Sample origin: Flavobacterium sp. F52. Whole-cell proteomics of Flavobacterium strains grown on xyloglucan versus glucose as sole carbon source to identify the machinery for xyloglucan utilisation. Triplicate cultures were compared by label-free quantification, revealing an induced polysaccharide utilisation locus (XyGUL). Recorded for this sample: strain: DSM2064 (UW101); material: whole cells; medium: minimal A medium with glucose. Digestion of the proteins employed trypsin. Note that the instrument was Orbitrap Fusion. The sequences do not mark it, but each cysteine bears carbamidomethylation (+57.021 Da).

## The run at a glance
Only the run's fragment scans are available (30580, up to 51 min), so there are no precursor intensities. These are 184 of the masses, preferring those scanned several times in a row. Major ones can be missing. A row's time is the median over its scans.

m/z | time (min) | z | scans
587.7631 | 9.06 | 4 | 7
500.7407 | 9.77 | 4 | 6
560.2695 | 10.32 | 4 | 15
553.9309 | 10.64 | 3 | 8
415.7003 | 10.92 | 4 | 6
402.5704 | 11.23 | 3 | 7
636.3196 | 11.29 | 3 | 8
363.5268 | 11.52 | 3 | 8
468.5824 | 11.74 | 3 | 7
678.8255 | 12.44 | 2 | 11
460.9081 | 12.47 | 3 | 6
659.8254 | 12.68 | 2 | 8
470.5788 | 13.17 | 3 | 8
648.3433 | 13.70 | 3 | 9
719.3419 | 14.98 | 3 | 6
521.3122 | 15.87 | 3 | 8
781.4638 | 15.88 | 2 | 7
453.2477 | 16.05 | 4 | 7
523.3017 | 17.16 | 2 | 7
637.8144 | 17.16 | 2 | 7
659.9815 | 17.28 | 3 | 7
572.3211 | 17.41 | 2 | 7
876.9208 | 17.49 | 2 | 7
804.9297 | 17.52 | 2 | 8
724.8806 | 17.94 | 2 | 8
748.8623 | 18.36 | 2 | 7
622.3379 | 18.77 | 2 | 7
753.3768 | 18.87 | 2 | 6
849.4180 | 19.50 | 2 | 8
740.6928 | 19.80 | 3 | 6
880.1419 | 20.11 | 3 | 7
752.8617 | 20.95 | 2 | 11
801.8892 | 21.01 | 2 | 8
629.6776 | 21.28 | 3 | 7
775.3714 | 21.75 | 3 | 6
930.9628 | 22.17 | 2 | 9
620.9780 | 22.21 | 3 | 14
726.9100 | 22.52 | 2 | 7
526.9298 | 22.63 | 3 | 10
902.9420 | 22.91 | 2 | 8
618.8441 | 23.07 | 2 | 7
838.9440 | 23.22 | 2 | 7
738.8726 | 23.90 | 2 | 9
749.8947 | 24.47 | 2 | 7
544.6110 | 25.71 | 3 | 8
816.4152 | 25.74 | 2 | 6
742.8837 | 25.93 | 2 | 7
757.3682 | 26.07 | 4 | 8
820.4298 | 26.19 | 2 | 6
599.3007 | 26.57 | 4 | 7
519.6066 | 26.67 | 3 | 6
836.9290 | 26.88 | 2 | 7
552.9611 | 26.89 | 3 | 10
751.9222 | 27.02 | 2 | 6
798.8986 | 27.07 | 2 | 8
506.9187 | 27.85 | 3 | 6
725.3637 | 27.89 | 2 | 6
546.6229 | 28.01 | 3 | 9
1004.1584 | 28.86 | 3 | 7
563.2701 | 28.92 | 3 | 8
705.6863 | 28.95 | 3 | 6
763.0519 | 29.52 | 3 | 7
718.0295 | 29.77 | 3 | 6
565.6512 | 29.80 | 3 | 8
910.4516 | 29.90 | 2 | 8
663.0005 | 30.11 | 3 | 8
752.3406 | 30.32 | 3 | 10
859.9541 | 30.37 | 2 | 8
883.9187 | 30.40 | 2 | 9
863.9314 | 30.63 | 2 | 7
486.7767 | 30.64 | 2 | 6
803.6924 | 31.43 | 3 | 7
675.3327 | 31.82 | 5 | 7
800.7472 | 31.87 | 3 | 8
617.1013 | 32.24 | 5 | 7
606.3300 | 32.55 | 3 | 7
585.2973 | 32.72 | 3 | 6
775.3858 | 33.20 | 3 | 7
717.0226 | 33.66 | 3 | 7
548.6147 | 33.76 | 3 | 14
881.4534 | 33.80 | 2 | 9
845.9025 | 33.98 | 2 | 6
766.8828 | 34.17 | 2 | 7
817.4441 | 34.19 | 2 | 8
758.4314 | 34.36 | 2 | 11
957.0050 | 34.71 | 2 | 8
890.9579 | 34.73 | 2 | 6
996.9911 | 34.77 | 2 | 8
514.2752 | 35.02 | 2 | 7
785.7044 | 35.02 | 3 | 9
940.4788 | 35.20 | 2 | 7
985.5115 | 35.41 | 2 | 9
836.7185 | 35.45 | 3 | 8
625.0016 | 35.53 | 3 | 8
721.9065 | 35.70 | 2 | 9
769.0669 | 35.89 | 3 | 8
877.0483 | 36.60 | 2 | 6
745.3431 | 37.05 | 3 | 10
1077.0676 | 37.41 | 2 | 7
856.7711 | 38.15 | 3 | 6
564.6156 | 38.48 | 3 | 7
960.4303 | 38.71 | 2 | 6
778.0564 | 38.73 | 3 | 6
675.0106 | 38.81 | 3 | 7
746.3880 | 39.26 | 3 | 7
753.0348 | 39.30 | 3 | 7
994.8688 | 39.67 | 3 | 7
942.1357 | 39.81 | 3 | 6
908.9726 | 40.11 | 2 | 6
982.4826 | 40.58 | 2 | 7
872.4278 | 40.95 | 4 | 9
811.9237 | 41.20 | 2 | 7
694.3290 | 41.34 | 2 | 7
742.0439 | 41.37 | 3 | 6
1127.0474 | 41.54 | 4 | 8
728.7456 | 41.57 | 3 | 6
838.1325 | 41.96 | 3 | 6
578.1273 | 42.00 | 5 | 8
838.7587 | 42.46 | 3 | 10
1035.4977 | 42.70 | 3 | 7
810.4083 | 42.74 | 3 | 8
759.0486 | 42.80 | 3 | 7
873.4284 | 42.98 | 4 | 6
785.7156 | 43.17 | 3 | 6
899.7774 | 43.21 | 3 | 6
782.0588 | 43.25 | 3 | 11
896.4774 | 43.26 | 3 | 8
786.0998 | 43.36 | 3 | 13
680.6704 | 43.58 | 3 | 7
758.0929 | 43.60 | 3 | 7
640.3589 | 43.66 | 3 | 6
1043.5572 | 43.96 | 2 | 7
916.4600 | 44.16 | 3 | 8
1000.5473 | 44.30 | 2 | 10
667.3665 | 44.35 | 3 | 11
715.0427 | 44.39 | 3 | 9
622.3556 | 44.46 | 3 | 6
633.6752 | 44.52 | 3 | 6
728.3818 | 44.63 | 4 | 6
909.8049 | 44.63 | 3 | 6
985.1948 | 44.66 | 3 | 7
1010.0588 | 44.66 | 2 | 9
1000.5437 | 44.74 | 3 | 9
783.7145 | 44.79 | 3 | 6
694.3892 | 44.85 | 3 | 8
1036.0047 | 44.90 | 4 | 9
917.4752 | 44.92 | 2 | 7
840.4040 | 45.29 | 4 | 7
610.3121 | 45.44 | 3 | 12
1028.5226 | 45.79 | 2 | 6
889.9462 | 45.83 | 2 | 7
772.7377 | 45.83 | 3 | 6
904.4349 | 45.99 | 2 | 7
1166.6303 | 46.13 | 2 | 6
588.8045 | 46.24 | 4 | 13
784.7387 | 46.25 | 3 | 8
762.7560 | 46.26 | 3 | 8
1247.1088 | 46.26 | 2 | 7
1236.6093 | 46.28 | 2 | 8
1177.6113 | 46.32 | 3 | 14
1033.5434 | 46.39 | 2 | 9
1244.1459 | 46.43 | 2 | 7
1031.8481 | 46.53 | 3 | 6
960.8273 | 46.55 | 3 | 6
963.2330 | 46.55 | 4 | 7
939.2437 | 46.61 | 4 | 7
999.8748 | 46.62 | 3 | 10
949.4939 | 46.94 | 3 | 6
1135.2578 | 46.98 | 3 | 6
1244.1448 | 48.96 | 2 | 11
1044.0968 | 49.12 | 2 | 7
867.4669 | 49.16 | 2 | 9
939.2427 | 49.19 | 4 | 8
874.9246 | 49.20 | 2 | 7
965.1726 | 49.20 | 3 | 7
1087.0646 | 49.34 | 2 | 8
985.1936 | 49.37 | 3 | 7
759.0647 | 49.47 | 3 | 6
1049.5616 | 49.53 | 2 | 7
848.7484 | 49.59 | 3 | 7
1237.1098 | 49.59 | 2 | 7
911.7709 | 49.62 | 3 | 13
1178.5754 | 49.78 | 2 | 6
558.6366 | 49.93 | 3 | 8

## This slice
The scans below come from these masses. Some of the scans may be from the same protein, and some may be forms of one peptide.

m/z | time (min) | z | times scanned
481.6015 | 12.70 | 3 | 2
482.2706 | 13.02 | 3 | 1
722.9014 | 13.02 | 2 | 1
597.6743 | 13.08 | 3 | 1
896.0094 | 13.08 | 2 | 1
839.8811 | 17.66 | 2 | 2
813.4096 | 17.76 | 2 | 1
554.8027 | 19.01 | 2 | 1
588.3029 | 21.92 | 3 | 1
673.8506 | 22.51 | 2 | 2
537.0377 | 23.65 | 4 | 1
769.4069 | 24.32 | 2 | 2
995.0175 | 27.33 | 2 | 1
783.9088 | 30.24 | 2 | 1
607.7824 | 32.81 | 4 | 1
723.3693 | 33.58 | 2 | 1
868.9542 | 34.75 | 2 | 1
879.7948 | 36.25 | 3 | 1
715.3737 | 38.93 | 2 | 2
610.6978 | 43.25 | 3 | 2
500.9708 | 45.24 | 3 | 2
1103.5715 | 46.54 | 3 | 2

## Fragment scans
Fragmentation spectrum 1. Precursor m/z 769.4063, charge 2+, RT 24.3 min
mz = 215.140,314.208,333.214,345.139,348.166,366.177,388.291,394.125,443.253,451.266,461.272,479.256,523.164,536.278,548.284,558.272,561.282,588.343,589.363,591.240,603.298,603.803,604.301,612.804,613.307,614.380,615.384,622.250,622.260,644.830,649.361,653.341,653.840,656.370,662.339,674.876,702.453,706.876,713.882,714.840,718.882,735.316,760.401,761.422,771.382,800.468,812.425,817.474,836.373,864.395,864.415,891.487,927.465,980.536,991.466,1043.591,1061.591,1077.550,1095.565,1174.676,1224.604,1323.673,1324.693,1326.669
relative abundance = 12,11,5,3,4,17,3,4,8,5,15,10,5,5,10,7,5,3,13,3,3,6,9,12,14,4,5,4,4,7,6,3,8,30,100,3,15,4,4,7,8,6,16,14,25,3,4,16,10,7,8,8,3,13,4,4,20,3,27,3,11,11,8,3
Suggested sequence: TIVEDYDLKQVSK
Conf.: 99%
Annotated peaks:
215.140 b2
314.208 b3
333.214 y3
394.125 DYD internal
443.253 b4
461.272 y4
523.164 EDYD internal
548.284 y9++
558.272 b5
589.363 y5
603.298 b10++
603.803 y10-H2O++
604.301 y10-NH3++
612.804 y10++
613.307 y10++ isotope
653.341 y11-H2O++
653.840 y11-NH3++
662.339 y11++
702.453 y6
718.882 y12++
760.401 prec-H2O++
817.474 y7
836.373 b7
980.536 y8
1077.550 b9
1095.565 y9
1224.604 y10
1323.673 y11

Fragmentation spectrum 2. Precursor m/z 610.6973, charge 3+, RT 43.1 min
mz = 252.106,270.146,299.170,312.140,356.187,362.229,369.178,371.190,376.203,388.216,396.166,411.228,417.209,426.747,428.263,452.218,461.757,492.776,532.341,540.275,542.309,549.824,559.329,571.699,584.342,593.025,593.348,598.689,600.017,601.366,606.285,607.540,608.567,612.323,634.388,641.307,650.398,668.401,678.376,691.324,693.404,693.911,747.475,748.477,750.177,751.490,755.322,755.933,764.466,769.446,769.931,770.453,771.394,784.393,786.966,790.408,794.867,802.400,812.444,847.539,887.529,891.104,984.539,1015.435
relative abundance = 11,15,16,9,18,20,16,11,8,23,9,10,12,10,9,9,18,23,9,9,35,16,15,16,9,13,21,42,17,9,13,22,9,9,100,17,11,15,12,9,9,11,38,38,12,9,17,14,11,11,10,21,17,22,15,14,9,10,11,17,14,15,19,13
Suggested sequence: KIANLGATTNVLLNFLK
Conf.: 90%
Annotated peaks:
299.170 IAN internal
426.747 b9-H2O++
492.776 b10++
542.309 b11++
634.388 y5
650.398 b7-H2O
668.401 b7
693.404 y13-H2O++
693.911 y13-NH3++
747.475 y6
769.446 b8
984.539 b10

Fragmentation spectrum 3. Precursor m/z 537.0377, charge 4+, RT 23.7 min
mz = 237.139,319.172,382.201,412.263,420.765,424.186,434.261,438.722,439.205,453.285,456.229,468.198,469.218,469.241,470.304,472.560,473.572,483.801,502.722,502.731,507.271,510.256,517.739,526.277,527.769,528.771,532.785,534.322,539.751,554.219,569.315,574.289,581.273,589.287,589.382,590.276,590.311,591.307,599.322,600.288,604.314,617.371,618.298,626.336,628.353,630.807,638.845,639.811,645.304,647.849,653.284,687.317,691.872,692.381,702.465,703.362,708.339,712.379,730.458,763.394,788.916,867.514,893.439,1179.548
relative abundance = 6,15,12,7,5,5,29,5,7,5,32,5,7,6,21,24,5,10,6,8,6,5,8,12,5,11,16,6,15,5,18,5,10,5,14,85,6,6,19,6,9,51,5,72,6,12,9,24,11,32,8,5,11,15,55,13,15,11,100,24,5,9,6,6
Suggested sequence: RSILFLHVTGEEHGLHGSR
Conf.: 99%
Annotated peaks:
319.172 y3
382.201 y7++
434.261 b7++
439.205 y4-NH3
453.285 b4-NH3
456.229 y4
470.304 b4
472.560 y13+++
483.801 b8++
502.731 y9-NH3++
507.271 b13+++
510.256 y14+++
526.277 b14+++
532.785 prec-NH3++++
534.322 b9++
539.751 y10++
569.315 y5
581.273 y11-H2O++
589.382 a5
590.276 y11++
617.371 b5
626.336 y6
630.807 y12-H2O++
639.811 y12++
691.872 b12++
702.465 a6
708.339 y13++
730.458 b6
763.394 y7
788.916 b14++
867.514 b7
1179.548 y11

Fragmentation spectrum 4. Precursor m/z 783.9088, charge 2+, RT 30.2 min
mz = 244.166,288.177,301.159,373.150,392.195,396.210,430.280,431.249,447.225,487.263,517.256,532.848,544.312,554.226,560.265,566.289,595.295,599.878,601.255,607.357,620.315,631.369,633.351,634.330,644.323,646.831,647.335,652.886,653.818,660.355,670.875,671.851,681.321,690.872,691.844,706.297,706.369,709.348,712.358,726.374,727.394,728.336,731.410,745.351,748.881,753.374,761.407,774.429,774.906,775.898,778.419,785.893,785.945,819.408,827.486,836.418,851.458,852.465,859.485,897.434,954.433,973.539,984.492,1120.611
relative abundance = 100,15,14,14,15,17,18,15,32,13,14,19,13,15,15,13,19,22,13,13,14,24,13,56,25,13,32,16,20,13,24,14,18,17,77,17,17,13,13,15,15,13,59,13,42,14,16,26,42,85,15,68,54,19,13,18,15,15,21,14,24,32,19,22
Suggested sequence: AIDFFNKTEASVPK
Conf.: 99%
Annotated peaks:
244.166 y2
447.225 b4
487.263 y9++
634.330 y11++
653.818 b12-NH3++
691.844 y12++
774.906 prec-H2O++
819.408 b7-NH3
836.418 b7
859.485 y8
973.539 y9
1120.611 y10

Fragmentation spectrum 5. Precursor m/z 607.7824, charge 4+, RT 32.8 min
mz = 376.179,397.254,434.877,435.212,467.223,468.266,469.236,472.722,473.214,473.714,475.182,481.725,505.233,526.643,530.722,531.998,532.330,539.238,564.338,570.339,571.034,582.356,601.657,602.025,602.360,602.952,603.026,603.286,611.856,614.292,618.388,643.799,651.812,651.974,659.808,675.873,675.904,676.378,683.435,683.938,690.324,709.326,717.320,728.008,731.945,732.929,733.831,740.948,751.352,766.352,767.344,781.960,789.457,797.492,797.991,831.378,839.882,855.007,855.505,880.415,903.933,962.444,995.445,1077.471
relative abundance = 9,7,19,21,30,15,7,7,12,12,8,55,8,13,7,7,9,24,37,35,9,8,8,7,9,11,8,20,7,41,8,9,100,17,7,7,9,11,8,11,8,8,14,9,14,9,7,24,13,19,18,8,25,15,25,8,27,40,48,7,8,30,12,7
Suggested sequence: MDLDFKFNDPKDPNHFYER
Conf.: 99%
Annotated peaks:
376.179 y5++
434.877 y10+++
435.212 y10+++ isotope
467.223 y3
472.722 y7-H2O++
473.214 y11+++
475.182 b4
481.725 y7++
530.722 y8-NH3++
539.238 y8++
602.952 y14+++
603.286 y9++
614.292 y4
651.812 y10++
651.974 y15+++
690.324 y16+++
709.326 y11++
728.008 y17+++
733.831 b12++
751.352 y5
766.352 y12++
839.882 y13++
903.933 y14++
962.444 y7
1077.471 y8

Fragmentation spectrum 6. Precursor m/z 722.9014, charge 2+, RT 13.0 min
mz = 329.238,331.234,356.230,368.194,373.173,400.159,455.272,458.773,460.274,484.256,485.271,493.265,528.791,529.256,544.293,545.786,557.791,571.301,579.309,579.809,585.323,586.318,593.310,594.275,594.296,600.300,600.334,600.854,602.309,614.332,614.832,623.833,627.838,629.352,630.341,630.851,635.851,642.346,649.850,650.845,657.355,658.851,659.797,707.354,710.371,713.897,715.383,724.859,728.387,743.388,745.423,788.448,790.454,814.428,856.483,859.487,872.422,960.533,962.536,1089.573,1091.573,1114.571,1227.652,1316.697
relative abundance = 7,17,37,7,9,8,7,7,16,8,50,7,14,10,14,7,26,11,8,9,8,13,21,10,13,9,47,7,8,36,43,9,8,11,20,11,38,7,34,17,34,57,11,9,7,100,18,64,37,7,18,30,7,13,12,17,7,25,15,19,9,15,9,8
Suggested sequence: KGAVETAAKEEIAK
Conf.: 99%
Annotated peaks:
331.234 y3
356.230 b4
373.173 ETAA internal
460.274 y4
484.256 b10-H2O++
485.271 b5
493.265 b10++
557.791 b11++
571.301 y5-H2O
586.318 b6
614.332 b12++
614.832 b12++ isotope
630.341 y12++
649.850 b13++
657.355 b7
658.851 y13++
710.371 b8-H2O
713.897 prec-H2O++
728.387 b8
788.448 y7
856.483 b9
859.487 y8
960.533 y9
1089.573 y10
1114.571 b11
1227.652 b12
1316.697 y13

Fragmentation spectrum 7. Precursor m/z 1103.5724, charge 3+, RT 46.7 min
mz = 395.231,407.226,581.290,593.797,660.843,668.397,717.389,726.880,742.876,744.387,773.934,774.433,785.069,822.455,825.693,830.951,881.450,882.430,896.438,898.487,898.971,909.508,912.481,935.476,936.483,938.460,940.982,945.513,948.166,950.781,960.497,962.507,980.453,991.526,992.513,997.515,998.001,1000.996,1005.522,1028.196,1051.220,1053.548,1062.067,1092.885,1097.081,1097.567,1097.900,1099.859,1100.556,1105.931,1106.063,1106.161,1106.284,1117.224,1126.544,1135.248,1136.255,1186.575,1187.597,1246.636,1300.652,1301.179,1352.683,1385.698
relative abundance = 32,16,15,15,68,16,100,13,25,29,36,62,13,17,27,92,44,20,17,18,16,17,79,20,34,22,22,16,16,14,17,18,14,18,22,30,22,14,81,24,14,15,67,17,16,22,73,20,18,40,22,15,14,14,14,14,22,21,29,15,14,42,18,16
Suggested sequence: not identified

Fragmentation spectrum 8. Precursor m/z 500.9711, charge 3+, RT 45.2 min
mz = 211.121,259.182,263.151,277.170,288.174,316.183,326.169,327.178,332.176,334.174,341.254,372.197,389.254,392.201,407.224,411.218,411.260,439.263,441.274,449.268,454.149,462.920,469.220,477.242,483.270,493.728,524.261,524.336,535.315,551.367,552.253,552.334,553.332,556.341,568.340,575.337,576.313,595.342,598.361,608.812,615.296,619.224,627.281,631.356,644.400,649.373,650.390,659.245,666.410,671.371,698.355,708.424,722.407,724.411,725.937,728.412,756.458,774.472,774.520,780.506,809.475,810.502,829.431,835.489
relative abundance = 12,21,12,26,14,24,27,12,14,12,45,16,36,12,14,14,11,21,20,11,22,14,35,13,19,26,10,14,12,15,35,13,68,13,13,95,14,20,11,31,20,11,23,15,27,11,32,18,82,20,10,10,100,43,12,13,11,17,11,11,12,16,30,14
Suggested sequence: VKPIDLIFSVLEK
Conf.: 90%
Annotated peaks:
277.170 b5++
288.174 y5++
326.169 PID internal
334.174 FSV internal
552.334 PIDLI internal
553.332 b5
575.337 y5
666.410 b6
722.407 y6
835.489 y7

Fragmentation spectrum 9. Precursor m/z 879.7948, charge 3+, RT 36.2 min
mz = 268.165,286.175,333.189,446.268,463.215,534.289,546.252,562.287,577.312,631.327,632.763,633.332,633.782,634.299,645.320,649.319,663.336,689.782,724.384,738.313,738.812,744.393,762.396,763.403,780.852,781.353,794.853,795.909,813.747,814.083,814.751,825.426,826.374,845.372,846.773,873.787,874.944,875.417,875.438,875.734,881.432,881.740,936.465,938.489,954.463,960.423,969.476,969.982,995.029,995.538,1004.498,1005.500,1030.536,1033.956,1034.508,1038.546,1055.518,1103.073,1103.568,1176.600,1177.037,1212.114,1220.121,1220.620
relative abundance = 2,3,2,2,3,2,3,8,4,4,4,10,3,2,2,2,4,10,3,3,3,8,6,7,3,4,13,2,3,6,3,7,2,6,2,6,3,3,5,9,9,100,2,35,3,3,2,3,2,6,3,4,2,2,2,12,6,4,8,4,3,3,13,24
Suggested sequence: VVSFESLPSTTTKPVESVQVNFNK
Conf.: 90%
Annotated peaks:
268.165 b3-H2O
286.175 b3
463.215 VSFE internal
534.289 a5
562.287 b5
649.319 b6
744.393 b7-H2O
762.396 b7
813.747 y22+++
814.083 y22+++ isotope
846.773 y23+++
873.787 prec-H2O+++
938.489 y17++
995.029 y18++
1038.546 y19++
1103.073 y20++
1103.568 y20++ isotope
1176.600 y21++
1220.121 y22++
1220.620 y22++ isotope

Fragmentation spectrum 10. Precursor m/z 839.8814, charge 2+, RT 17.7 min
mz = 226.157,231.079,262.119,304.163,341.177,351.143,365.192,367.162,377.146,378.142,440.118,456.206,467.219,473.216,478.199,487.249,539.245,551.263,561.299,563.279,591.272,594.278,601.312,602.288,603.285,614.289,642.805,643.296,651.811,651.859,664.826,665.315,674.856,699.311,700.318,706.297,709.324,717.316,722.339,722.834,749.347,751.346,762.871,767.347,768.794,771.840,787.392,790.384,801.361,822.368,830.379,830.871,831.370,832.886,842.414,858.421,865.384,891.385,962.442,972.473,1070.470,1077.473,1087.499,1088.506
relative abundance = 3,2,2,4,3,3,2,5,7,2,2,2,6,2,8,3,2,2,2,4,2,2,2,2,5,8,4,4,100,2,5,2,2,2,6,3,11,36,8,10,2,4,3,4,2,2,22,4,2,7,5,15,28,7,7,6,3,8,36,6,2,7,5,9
Relative to scan 5, this peptide measures about 749.35 Da lighter. Shared peaks include that scan's y4, y5, y7, y8, y8++, y9++, y10++ and y11++.
Suggested sequence: FNDPKDPNHFYER
Conf.: 99%
Annotated peaks:
262.119 b2
304.163 y2
377.146 b3
456.206 DPKD internal
467.219 y3
473.216 y7-NH3++
539.245 y8++
594.278 y9-H2O++
602.288 b5
603.285 y9++
614.289 y4
642.805 y10-H2O++
643.296 y10-NH3++
651.811 y10++
699.311 b6-H2O
700.318 y11-H2O++
709.324 y11++
717.316 b6
751.346 y5
830.871 prec-H2O++
831.370 prec-NH3++
865.384 y6
962.442 y7
1077.473 y8

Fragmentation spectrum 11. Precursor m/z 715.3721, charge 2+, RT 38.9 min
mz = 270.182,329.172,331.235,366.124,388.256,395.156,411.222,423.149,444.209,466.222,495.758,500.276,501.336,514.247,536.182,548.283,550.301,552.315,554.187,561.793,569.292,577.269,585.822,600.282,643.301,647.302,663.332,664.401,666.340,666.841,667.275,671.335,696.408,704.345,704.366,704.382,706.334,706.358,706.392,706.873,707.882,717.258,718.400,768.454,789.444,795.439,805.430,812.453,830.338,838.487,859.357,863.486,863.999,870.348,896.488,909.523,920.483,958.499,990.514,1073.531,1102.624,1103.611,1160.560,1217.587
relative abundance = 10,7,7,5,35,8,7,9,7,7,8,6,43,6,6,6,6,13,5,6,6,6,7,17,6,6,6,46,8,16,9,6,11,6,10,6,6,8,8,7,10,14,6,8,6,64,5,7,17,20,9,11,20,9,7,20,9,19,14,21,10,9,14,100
Suggested sequence: VIGSDYMYLGLAK
Conf.: 99%
Annotated peaks:
270.182 b3
331.235 y3
388.256 y4
423.149 GSDY internal
501.336 y5
600.282 y11-H2O++
664.401 y6
706.358 prec-H2O++
706.873 prec-NH3++
795.439 y7
958.499 y8
1073.531 y9
1160.560 y10
1217.587 y11

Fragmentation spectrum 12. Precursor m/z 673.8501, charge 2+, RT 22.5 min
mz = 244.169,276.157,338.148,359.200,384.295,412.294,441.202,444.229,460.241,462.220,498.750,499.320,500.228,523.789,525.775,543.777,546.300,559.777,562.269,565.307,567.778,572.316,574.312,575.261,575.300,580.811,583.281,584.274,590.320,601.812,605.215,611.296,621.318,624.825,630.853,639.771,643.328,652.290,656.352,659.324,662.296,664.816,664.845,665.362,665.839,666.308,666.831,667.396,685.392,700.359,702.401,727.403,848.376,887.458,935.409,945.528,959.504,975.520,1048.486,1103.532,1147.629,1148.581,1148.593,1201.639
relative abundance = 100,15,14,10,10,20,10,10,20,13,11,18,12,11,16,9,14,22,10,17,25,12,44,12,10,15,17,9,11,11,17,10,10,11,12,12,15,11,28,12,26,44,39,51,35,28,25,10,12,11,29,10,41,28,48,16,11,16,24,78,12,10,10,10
Suggested sequence: KAVLSWSDTDPK
Conf.: 99%
Annotated peaks:
244.169 y2
384.295 a4
412.294 b4
444.229 b8++
460.241 y4
499.320 b5
575.261 y5
662.296 y6
664.845 prec-H2O++
667.396 b6-H2O
685.392 b6
848.376 y7
887.458 b8
935.409 y8
1048.486 y9
1103.532 b10

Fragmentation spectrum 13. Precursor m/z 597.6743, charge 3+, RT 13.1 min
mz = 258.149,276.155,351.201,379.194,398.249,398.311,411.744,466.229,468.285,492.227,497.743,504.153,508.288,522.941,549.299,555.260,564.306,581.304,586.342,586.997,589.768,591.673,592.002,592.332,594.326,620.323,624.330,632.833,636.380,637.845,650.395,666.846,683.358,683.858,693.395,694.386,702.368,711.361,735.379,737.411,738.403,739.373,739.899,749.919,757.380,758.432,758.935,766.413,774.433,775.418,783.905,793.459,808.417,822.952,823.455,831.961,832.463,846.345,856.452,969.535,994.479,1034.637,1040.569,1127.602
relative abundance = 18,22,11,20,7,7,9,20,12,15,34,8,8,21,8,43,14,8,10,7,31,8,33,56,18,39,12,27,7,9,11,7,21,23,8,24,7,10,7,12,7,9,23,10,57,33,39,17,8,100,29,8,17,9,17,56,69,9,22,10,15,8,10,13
Suggested sequence: KLALTHSALVHKTDEK
Conf.: 99%
Annotated peaks:
276.155 y2
379.194 y6++
411.744 b8++
468.285 b9++
492.227 y4
564.306 y10++
586.342 b11++
591.673 prec-H2O+++
592.002 prec-NH3+++
592.332 prec-NH3+++ isotope
620.323 y5
632.833 y11++
650.395 b12++
683.358 y12++
683.858 y12++ isotope
739.373 y6-H2O
739.899 y13++
749.919 b14-NH3++
757.380 y6
758.432 b14++
758.935 b14++ isotope
766.413 y14-H2O++
775.418 y14++
822.952 b15++
823.455 y15-NH3++
831.961 y15++
832.463 y15++ isotope
856.452 y7
969.535 y8
1034.637 b10
1040.569 y9
1127.602 y10
Another precursor seems to contribute: SNGEDVKDGFK (2+, m/z 598.28): y3 351.201, y4 466.229, y5 594.326, y6 693.395, y7 808.417, y9 994.479

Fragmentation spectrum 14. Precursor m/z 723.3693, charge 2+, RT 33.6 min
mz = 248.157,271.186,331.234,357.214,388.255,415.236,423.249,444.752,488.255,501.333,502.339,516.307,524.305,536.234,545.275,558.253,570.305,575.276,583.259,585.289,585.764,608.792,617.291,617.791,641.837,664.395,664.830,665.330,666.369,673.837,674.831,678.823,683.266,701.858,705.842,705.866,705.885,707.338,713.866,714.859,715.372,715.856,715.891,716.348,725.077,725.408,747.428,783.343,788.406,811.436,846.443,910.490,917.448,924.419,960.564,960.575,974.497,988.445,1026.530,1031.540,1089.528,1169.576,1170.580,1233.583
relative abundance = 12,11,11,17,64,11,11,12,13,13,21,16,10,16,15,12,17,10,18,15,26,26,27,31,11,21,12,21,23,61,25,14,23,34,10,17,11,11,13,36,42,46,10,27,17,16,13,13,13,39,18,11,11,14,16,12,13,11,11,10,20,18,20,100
Against scan 11, the neutral mass is about 15.99 Da heavier. The peaks in common include that scan's y3, y4, y5 and y6. Moved by the same mass: that scan's y7 to 811.436, y8 to 974.497, y9 to 1089.528, y11 to 1233.583.
Suggested sequence: VIGSDYM[Oxidation]YLGLAK
Conf.: 99%
Annotated peaks:
331.234 y3
357.214 b4
388.255 y4
501.333 y5
545.275 y9++
617.291 y11++
617.791 y11++ isotope
641.837 y12-CH4SO++
664.395 y6
664.830 y12-H2O++
665.330 y12-NH3++
673.837 y12++
714.859 prec-NH3++
811.436 y7
974.497 y8
1089.528 y9
1169.576 y11-CH4SO
1170.580 y11-CH4SO isotope
1233.583 y11

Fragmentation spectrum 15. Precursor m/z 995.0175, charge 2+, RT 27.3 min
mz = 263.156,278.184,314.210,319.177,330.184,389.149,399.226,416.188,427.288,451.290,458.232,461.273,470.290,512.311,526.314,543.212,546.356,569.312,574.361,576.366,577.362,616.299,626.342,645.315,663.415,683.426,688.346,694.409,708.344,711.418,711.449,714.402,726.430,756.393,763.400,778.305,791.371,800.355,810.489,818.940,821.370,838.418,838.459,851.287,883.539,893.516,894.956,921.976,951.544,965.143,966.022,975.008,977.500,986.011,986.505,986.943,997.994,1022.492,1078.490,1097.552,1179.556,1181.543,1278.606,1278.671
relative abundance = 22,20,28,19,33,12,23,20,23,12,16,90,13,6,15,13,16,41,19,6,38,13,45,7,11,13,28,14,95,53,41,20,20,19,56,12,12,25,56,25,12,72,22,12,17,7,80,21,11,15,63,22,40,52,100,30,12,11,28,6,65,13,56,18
Against scan 3, the neutral mass is about 156.10 Da lighter. The peaks in common include that scan's y3, y5, y6, y7, y11 and y13++. Moved by the same mass: that scan's b4 to 314.210 (b3 here), b5 to 461.273 (b4 here), b6 to 574.361 (b5 here), b7 to 711.418 (b6 here).
Suggested sequence: SILFLHVTGEEHGLHGSR
Conf.: 99%
Annotated peaks:
314.210 b3
319.177 y3
461.273 b4
569.312 y5
574.361 b5
626.342 y6
683.426 a6
708.344 y13++
711.418 b6
763.400 y7
810.489 b7
838.418 y15++
893.516 b8-H2O
894.956 y16++
986.011 prec-H2O++
986.505 prec-NH3++
1078.490 y10
1179.556 y11
1278.606 y12

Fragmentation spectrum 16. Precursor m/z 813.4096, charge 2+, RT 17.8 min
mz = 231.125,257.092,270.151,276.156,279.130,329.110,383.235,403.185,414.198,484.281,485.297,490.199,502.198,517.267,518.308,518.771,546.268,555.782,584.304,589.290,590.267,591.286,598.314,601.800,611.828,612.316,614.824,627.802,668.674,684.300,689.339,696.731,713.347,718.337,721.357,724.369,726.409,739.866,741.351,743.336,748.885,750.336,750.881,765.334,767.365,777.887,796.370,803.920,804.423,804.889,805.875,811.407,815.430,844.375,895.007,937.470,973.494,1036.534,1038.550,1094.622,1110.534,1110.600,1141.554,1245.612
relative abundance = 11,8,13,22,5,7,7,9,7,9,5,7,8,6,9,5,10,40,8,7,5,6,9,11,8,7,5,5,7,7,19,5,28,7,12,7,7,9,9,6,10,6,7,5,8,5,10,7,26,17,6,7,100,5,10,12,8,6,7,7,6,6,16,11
Suggested sequence: LSSDLHNAVVAQN[Deamidated]EK
Conf.: 90%
Alternative assignments: LSSDLHNAVVAQ[Deamidated]NEK (confidence 5%)
Annotated peaks (first sequence):
276.156 y2
403.185 b4
414.198 VAQN[Deamidated] internal
518.771 b10++
555.782 y10++
590.267 y5
612.316 y11++
689.339 y6
713.347 y13++
750.336 b7-NH3
767.365 b7
804.889 prec-NH3++
937.470 b9
973.494 y9
1036.534 b10
1110.534 y10

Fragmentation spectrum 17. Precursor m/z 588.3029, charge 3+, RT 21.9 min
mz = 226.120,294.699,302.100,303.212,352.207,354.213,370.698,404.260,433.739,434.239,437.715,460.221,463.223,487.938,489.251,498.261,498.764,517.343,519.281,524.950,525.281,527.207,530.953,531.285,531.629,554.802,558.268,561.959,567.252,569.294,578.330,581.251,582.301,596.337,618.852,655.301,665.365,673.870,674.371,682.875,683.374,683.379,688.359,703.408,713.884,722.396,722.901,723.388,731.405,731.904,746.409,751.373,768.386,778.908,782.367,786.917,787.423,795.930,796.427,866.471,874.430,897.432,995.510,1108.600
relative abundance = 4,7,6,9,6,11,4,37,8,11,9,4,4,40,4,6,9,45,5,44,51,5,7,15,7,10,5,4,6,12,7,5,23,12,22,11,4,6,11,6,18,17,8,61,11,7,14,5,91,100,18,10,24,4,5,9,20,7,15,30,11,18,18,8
Suggested sequence: GDEPQKIEYDALTKR
Conf.: 99%
Annotated peaks:
226.120 PQ internal
294.699 y5++
302.100 b3
303.212 y2
352.207 y6++
354.213 PQK internal
404.260 y3
433.739 y7++
487.938 y12+++
489.251 y8-H2O++
498.261 y8++
517.343 y4
527.207 b5
530.953 y13+++
554.802 y9++
569.294 y14+++
582.301 prec-H2O+++
596.337 PQKIE internal
618.852 y10++
655.301 b6
673.870 y11-H2O++
674.371 y11-NH3++
682.875 y11++
703.408 y6
722.396 y12-H2O++
722.901 y12-NH3++
731.405 y12++
731.904 y12++ isotope
751.373 b7-NH3
768.386 b7
786.917 y13-H2O++
787.423 y13-NH3++
795.930 y13++
866.471 y7
897.432 b8
995.510 y8
1108.600 y9

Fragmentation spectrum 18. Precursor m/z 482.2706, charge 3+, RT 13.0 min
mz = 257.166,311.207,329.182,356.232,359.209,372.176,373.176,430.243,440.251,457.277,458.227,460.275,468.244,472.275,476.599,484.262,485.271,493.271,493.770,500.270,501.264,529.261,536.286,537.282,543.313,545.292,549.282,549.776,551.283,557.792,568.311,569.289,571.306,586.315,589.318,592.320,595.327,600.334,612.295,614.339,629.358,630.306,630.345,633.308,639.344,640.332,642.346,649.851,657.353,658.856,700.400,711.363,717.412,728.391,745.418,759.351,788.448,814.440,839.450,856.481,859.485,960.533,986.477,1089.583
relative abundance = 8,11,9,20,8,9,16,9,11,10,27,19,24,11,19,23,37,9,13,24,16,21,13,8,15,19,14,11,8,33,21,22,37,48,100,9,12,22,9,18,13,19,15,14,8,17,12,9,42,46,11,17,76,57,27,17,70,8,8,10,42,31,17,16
The same neutral mass as scan 6, at another charge and at about the same time. The peaks in common include scan 6's b13++, y4, y7, y8, y9, y10, y12++ and y13++.
Suggested sequence: KGAVETAAKEEIAK
Conf.: 99%
Annotated peaks:
329.182 b7++
356.232 b4
359.209 y6++
372.176 EEI internal
430.243 y8++
457.277 a5
458.227 AKEE internal
460.275 y4
468.244 b5-NH3
476.599 prec-NH3+++
484.262 b10-H2O++
485.271 b5
493.271 b10++
500.270 KEEI internal
536.286 y10-H2O++
545.292 y10++
549.282 b11-NH3++
557.792 b11++
568.311 b6-H2O
569.289 b6-NH3
571.306 y5-H2O
586.315 b6
589.318 y5
614.339 b12++
629.358 a7
630.345 y12++
639.344 b7-H2O
640.332 b7-NH3
649.851 b13++
657.353 b7
658.856 y13++
700.400 a8
711.363 b8-NH3
717.412 y6
728.391 b8
788.448 y7
839.450 b9-NH3
856.481 b9
859.485 y8
960.533 y9
1089.583 y10

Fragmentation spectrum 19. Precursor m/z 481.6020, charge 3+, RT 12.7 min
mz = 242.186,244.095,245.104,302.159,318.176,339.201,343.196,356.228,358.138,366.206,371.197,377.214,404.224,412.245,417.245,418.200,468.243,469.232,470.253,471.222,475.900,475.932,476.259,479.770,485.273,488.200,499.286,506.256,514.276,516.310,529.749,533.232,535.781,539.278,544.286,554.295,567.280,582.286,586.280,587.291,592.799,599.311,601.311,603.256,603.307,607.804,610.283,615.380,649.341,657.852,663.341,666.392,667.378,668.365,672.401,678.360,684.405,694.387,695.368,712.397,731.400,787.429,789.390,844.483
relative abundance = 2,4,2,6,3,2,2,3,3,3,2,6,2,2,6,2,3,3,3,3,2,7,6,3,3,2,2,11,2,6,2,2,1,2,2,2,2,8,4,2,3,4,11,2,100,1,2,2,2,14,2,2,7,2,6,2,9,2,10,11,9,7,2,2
Suggested sequence: KLNENLKPETTR
Conf.: 99%
Annotated peaks:
242.186 b2
302.159 y5++
339.201 b3-NH3
356.228 b3
358.138 NEN internal
366.206 y6++
377.214 y3
468.243 b4-NH3
471.222 LNEN internal
475.932 prec-NH3+++
479.770 y8++
485.273 b4
506.256 y4
535.781 y9-NH3++
544.286 y9++
582.286 b5-NH3
586.280 y5-NH3
592.799 y10-NH3++
599.311 b5
601.311 y10++
603.307 y5
649.341 y11-NH3++
657.852 y11++
684.405 a6
694.387 b6-H2O
695.368 b6-NH3
712.397 b6
731.400 y6
844.483 y7

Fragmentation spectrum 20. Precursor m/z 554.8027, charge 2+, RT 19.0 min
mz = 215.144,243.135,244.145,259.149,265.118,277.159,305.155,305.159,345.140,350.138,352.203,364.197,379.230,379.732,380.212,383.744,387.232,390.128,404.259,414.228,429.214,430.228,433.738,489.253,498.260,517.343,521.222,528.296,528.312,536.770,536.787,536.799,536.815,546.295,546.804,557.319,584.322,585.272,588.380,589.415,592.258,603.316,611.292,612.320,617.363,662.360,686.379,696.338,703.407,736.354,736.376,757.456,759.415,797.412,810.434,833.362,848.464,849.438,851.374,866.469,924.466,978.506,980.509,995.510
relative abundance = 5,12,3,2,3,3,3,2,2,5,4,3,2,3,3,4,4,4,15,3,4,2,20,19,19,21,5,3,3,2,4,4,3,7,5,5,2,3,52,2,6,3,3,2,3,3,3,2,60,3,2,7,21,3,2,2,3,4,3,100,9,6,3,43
Relative to scan 17, the neutral mass is about 654.30 Da lighter. The peaks in common include that scan's y3, y4, y6, y6++, y7, y7++, y8 and y8++. Shifted by that mass: scan 17's b8 to 243.135 (b2 here).
Suggested sequence: IEYDALTKR
Conf.: 99%
Annotated peaks:
243.135 b2
352.203 y6++
387.232 y3-NH3
404.259 y3
433.738 y7++
489.253 y8-H2O++
498.260 y8++
517.343 y4
521.222 b4
588.380 y5
592.258 b5
686.379 y6-NH3
703.407 y6
848.464 y7-H2O
849.438 y7-NH3
866.469 y7
995.510 y8

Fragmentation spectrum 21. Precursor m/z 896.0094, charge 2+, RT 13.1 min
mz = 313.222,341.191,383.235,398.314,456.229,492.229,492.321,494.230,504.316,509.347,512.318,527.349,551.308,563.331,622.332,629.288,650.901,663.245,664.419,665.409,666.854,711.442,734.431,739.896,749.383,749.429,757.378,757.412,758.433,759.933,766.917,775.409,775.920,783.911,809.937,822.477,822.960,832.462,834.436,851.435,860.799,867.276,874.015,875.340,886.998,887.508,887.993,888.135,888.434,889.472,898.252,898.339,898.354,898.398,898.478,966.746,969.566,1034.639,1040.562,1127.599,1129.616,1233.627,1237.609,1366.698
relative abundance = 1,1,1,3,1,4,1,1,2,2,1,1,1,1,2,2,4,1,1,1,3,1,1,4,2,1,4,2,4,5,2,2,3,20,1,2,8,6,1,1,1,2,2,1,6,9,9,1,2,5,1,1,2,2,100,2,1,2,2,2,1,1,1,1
Same neutral mass as scan 13, in a different charge state and at about the same time. Recurring here: that scan's b14++, b15++, y4, y6, y9, y10, y13++ and y14++.
Suggested sequence: KLALTHSALVHKTDEK
Conf.: 99%
Annotated peaks:
313.222 b3
492.229 y4
509.347 b5-H2O
527.349 b5
664.419 b6
734.431 b7-NH3
739.896 y13++
749.429 b14-H2O++
757.378 y6
758.433 b14++
766.917 y14-NH3++
775.409 y14++
822.477 b8
822.960 b15++
886.998 prec-H2O++
887.508 prec-NH3++
1034.639 b10
1040.562 y9
1127.599 y10

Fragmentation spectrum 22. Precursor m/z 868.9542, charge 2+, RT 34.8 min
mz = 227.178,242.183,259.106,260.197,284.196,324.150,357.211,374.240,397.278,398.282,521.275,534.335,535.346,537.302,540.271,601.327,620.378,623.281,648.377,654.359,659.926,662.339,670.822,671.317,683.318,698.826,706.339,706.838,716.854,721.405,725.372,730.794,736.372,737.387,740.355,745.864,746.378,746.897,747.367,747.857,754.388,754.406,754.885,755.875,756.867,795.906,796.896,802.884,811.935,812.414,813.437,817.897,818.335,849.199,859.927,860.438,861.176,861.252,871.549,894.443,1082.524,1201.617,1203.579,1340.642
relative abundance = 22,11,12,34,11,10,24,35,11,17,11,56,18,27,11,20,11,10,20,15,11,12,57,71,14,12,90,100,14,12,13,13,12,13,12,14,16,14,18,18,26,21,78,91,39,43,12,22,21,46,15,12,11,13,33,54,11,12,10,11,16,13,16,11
Suggested sequence: ILVAHNSGFNFYNLK
Conf.: 99%
Annotated peaks:
227.178 b2
260.197 y2
284.196 LVA internal
357.211 y3-NH3
374.240 y3
397.278 b4
534.335 b5
537.302 y4
648.377 b6
670.822 y11++
706.339 y12++
706.838 y12++ isotope
747.367 y13-NH3++
755.875 y13++
795.906 b14++
812.414 y14++
860.438 prec-NH3++
1203.579 y10
1340.642 y11

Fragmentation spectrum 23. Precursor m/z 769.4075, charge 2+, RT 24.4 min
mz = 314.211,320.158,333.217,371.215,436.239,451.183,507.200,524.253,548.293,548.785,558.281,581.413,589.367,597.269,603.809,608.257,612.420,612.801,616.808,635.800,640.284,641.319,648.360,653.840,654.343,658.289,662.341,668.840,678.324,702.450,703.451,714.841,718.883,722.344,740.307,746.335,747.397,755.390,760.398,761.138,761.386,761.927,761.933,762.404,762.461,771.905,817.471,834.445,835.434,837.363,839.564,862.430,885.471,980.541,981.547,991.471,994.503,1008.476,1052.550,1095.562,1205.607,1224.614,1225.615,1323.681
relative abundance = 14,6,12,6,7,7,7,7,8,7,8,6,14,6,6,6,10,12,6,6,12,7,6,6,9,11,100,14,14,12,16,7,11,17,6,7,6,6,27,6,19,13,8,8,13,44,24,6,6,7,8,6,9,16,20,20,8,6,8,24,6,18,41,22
The same precursor as scan 1 and at about the same time. Recurring here: that scan's y8, y9, y9++, y10, y10++, y11, y11++ and y12++.
Suggested sequence: TIVEDYDLKQVSK
Conf.: 99%
Annotated peaks:
314.211 b3
333.217 y3
548.293 y9++
558.281 b5
589.367 y5
603.809 y10-H2O++
612.801 y10++
653.840 y11-NH3++
654.343 y11-NH3++ isotope
662.341 y11++
702.450 y6
718.883 y12++
760.398 prec-H2O++
817.471 y7
980.541 y8
1095.562 y9
1205.607 b10
1224.614 y10
1323.681 y11

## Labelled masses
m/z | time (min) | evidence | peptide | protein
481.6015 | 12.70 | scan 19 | KLNENLKPETTR | TonB-linked outer membrane protein, SusC/RagA family (A0ABY0LQ19)
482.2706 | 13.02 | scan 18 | KGAVETAAKEEIAK | -
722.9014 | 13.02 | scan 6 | KGAVETAAKEEIAK | -
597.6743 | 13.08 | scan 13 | KLALTHSALVHKTDEK | -
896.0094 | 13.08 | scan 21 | KLALTHSALVHKTDEK | -
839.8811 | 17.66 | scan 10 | FNDPKDPNHFYER | Bacterial leucyl aminopeptidase (A0AAC9D3R1)
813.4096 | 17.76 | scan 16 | LSSDLHNAVVAQN[Deamidated]EK (site uncertain) | Bacterial leucyl aminopeptidase (A0AAC9D3R1)
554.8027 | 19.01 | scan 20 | IEYDALTKR | Bacterial leucyl aminopeptidase (A0AAC9D3R1)
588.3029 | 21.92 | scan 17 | GDEPQKIEYDALTKR | Bacterial leucyl aminopeptidase (A0AAC9D3R1)
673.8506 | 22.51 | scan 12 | KAVLSWSDTDPK | -
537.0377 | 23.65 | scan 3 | RSILFLHVTGEEHGLHGSR | Bacterial leucyl aminopeptidase (A0AAC9D3R1)
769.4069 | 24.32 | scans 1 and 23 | TIVEDYDLKQVSK | -
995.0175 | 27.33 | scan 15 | SILFLHVTGEEHGLHGSR | Bacterial leucyl aminopeptidase (A0AAC9D3R1)
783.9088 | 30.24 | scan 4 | AIDFFNKTEASVPK | -
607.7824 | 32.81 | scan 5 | MDLDFKFNDPKDPNHFYER | Bacterial leucyl aminopeptidase (A0AAC9D3R1)
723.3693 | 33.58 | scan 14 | VIGSDYM[Oxidation]YLGLAK | -
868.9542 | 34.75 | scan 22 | ILVAHNSGFNFYNLK | -
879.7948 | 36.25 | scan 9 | VVSFESLPSTTTKPVESVQVNFNK | -
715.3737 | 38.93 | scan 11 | VIGSDYMYLGLAK | -
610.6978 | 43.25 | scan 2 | KIANLGATTNVLLNFLK | -
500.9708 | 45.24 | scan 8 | VKPIDLIFSVLEK | -
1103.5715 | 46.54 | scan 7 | not assigned | -

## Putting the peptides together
- Scans 3, 5, 10, 15, 16, 17 and 20: 7 peptides of Bacterial leucyl aminopeptidase (BB050_02931, A0AAC9D3R1, Flavobacterium anhuiense). These scans cover residues 175-193, 237-251, 255-273 and 301-315 of its 338 residues.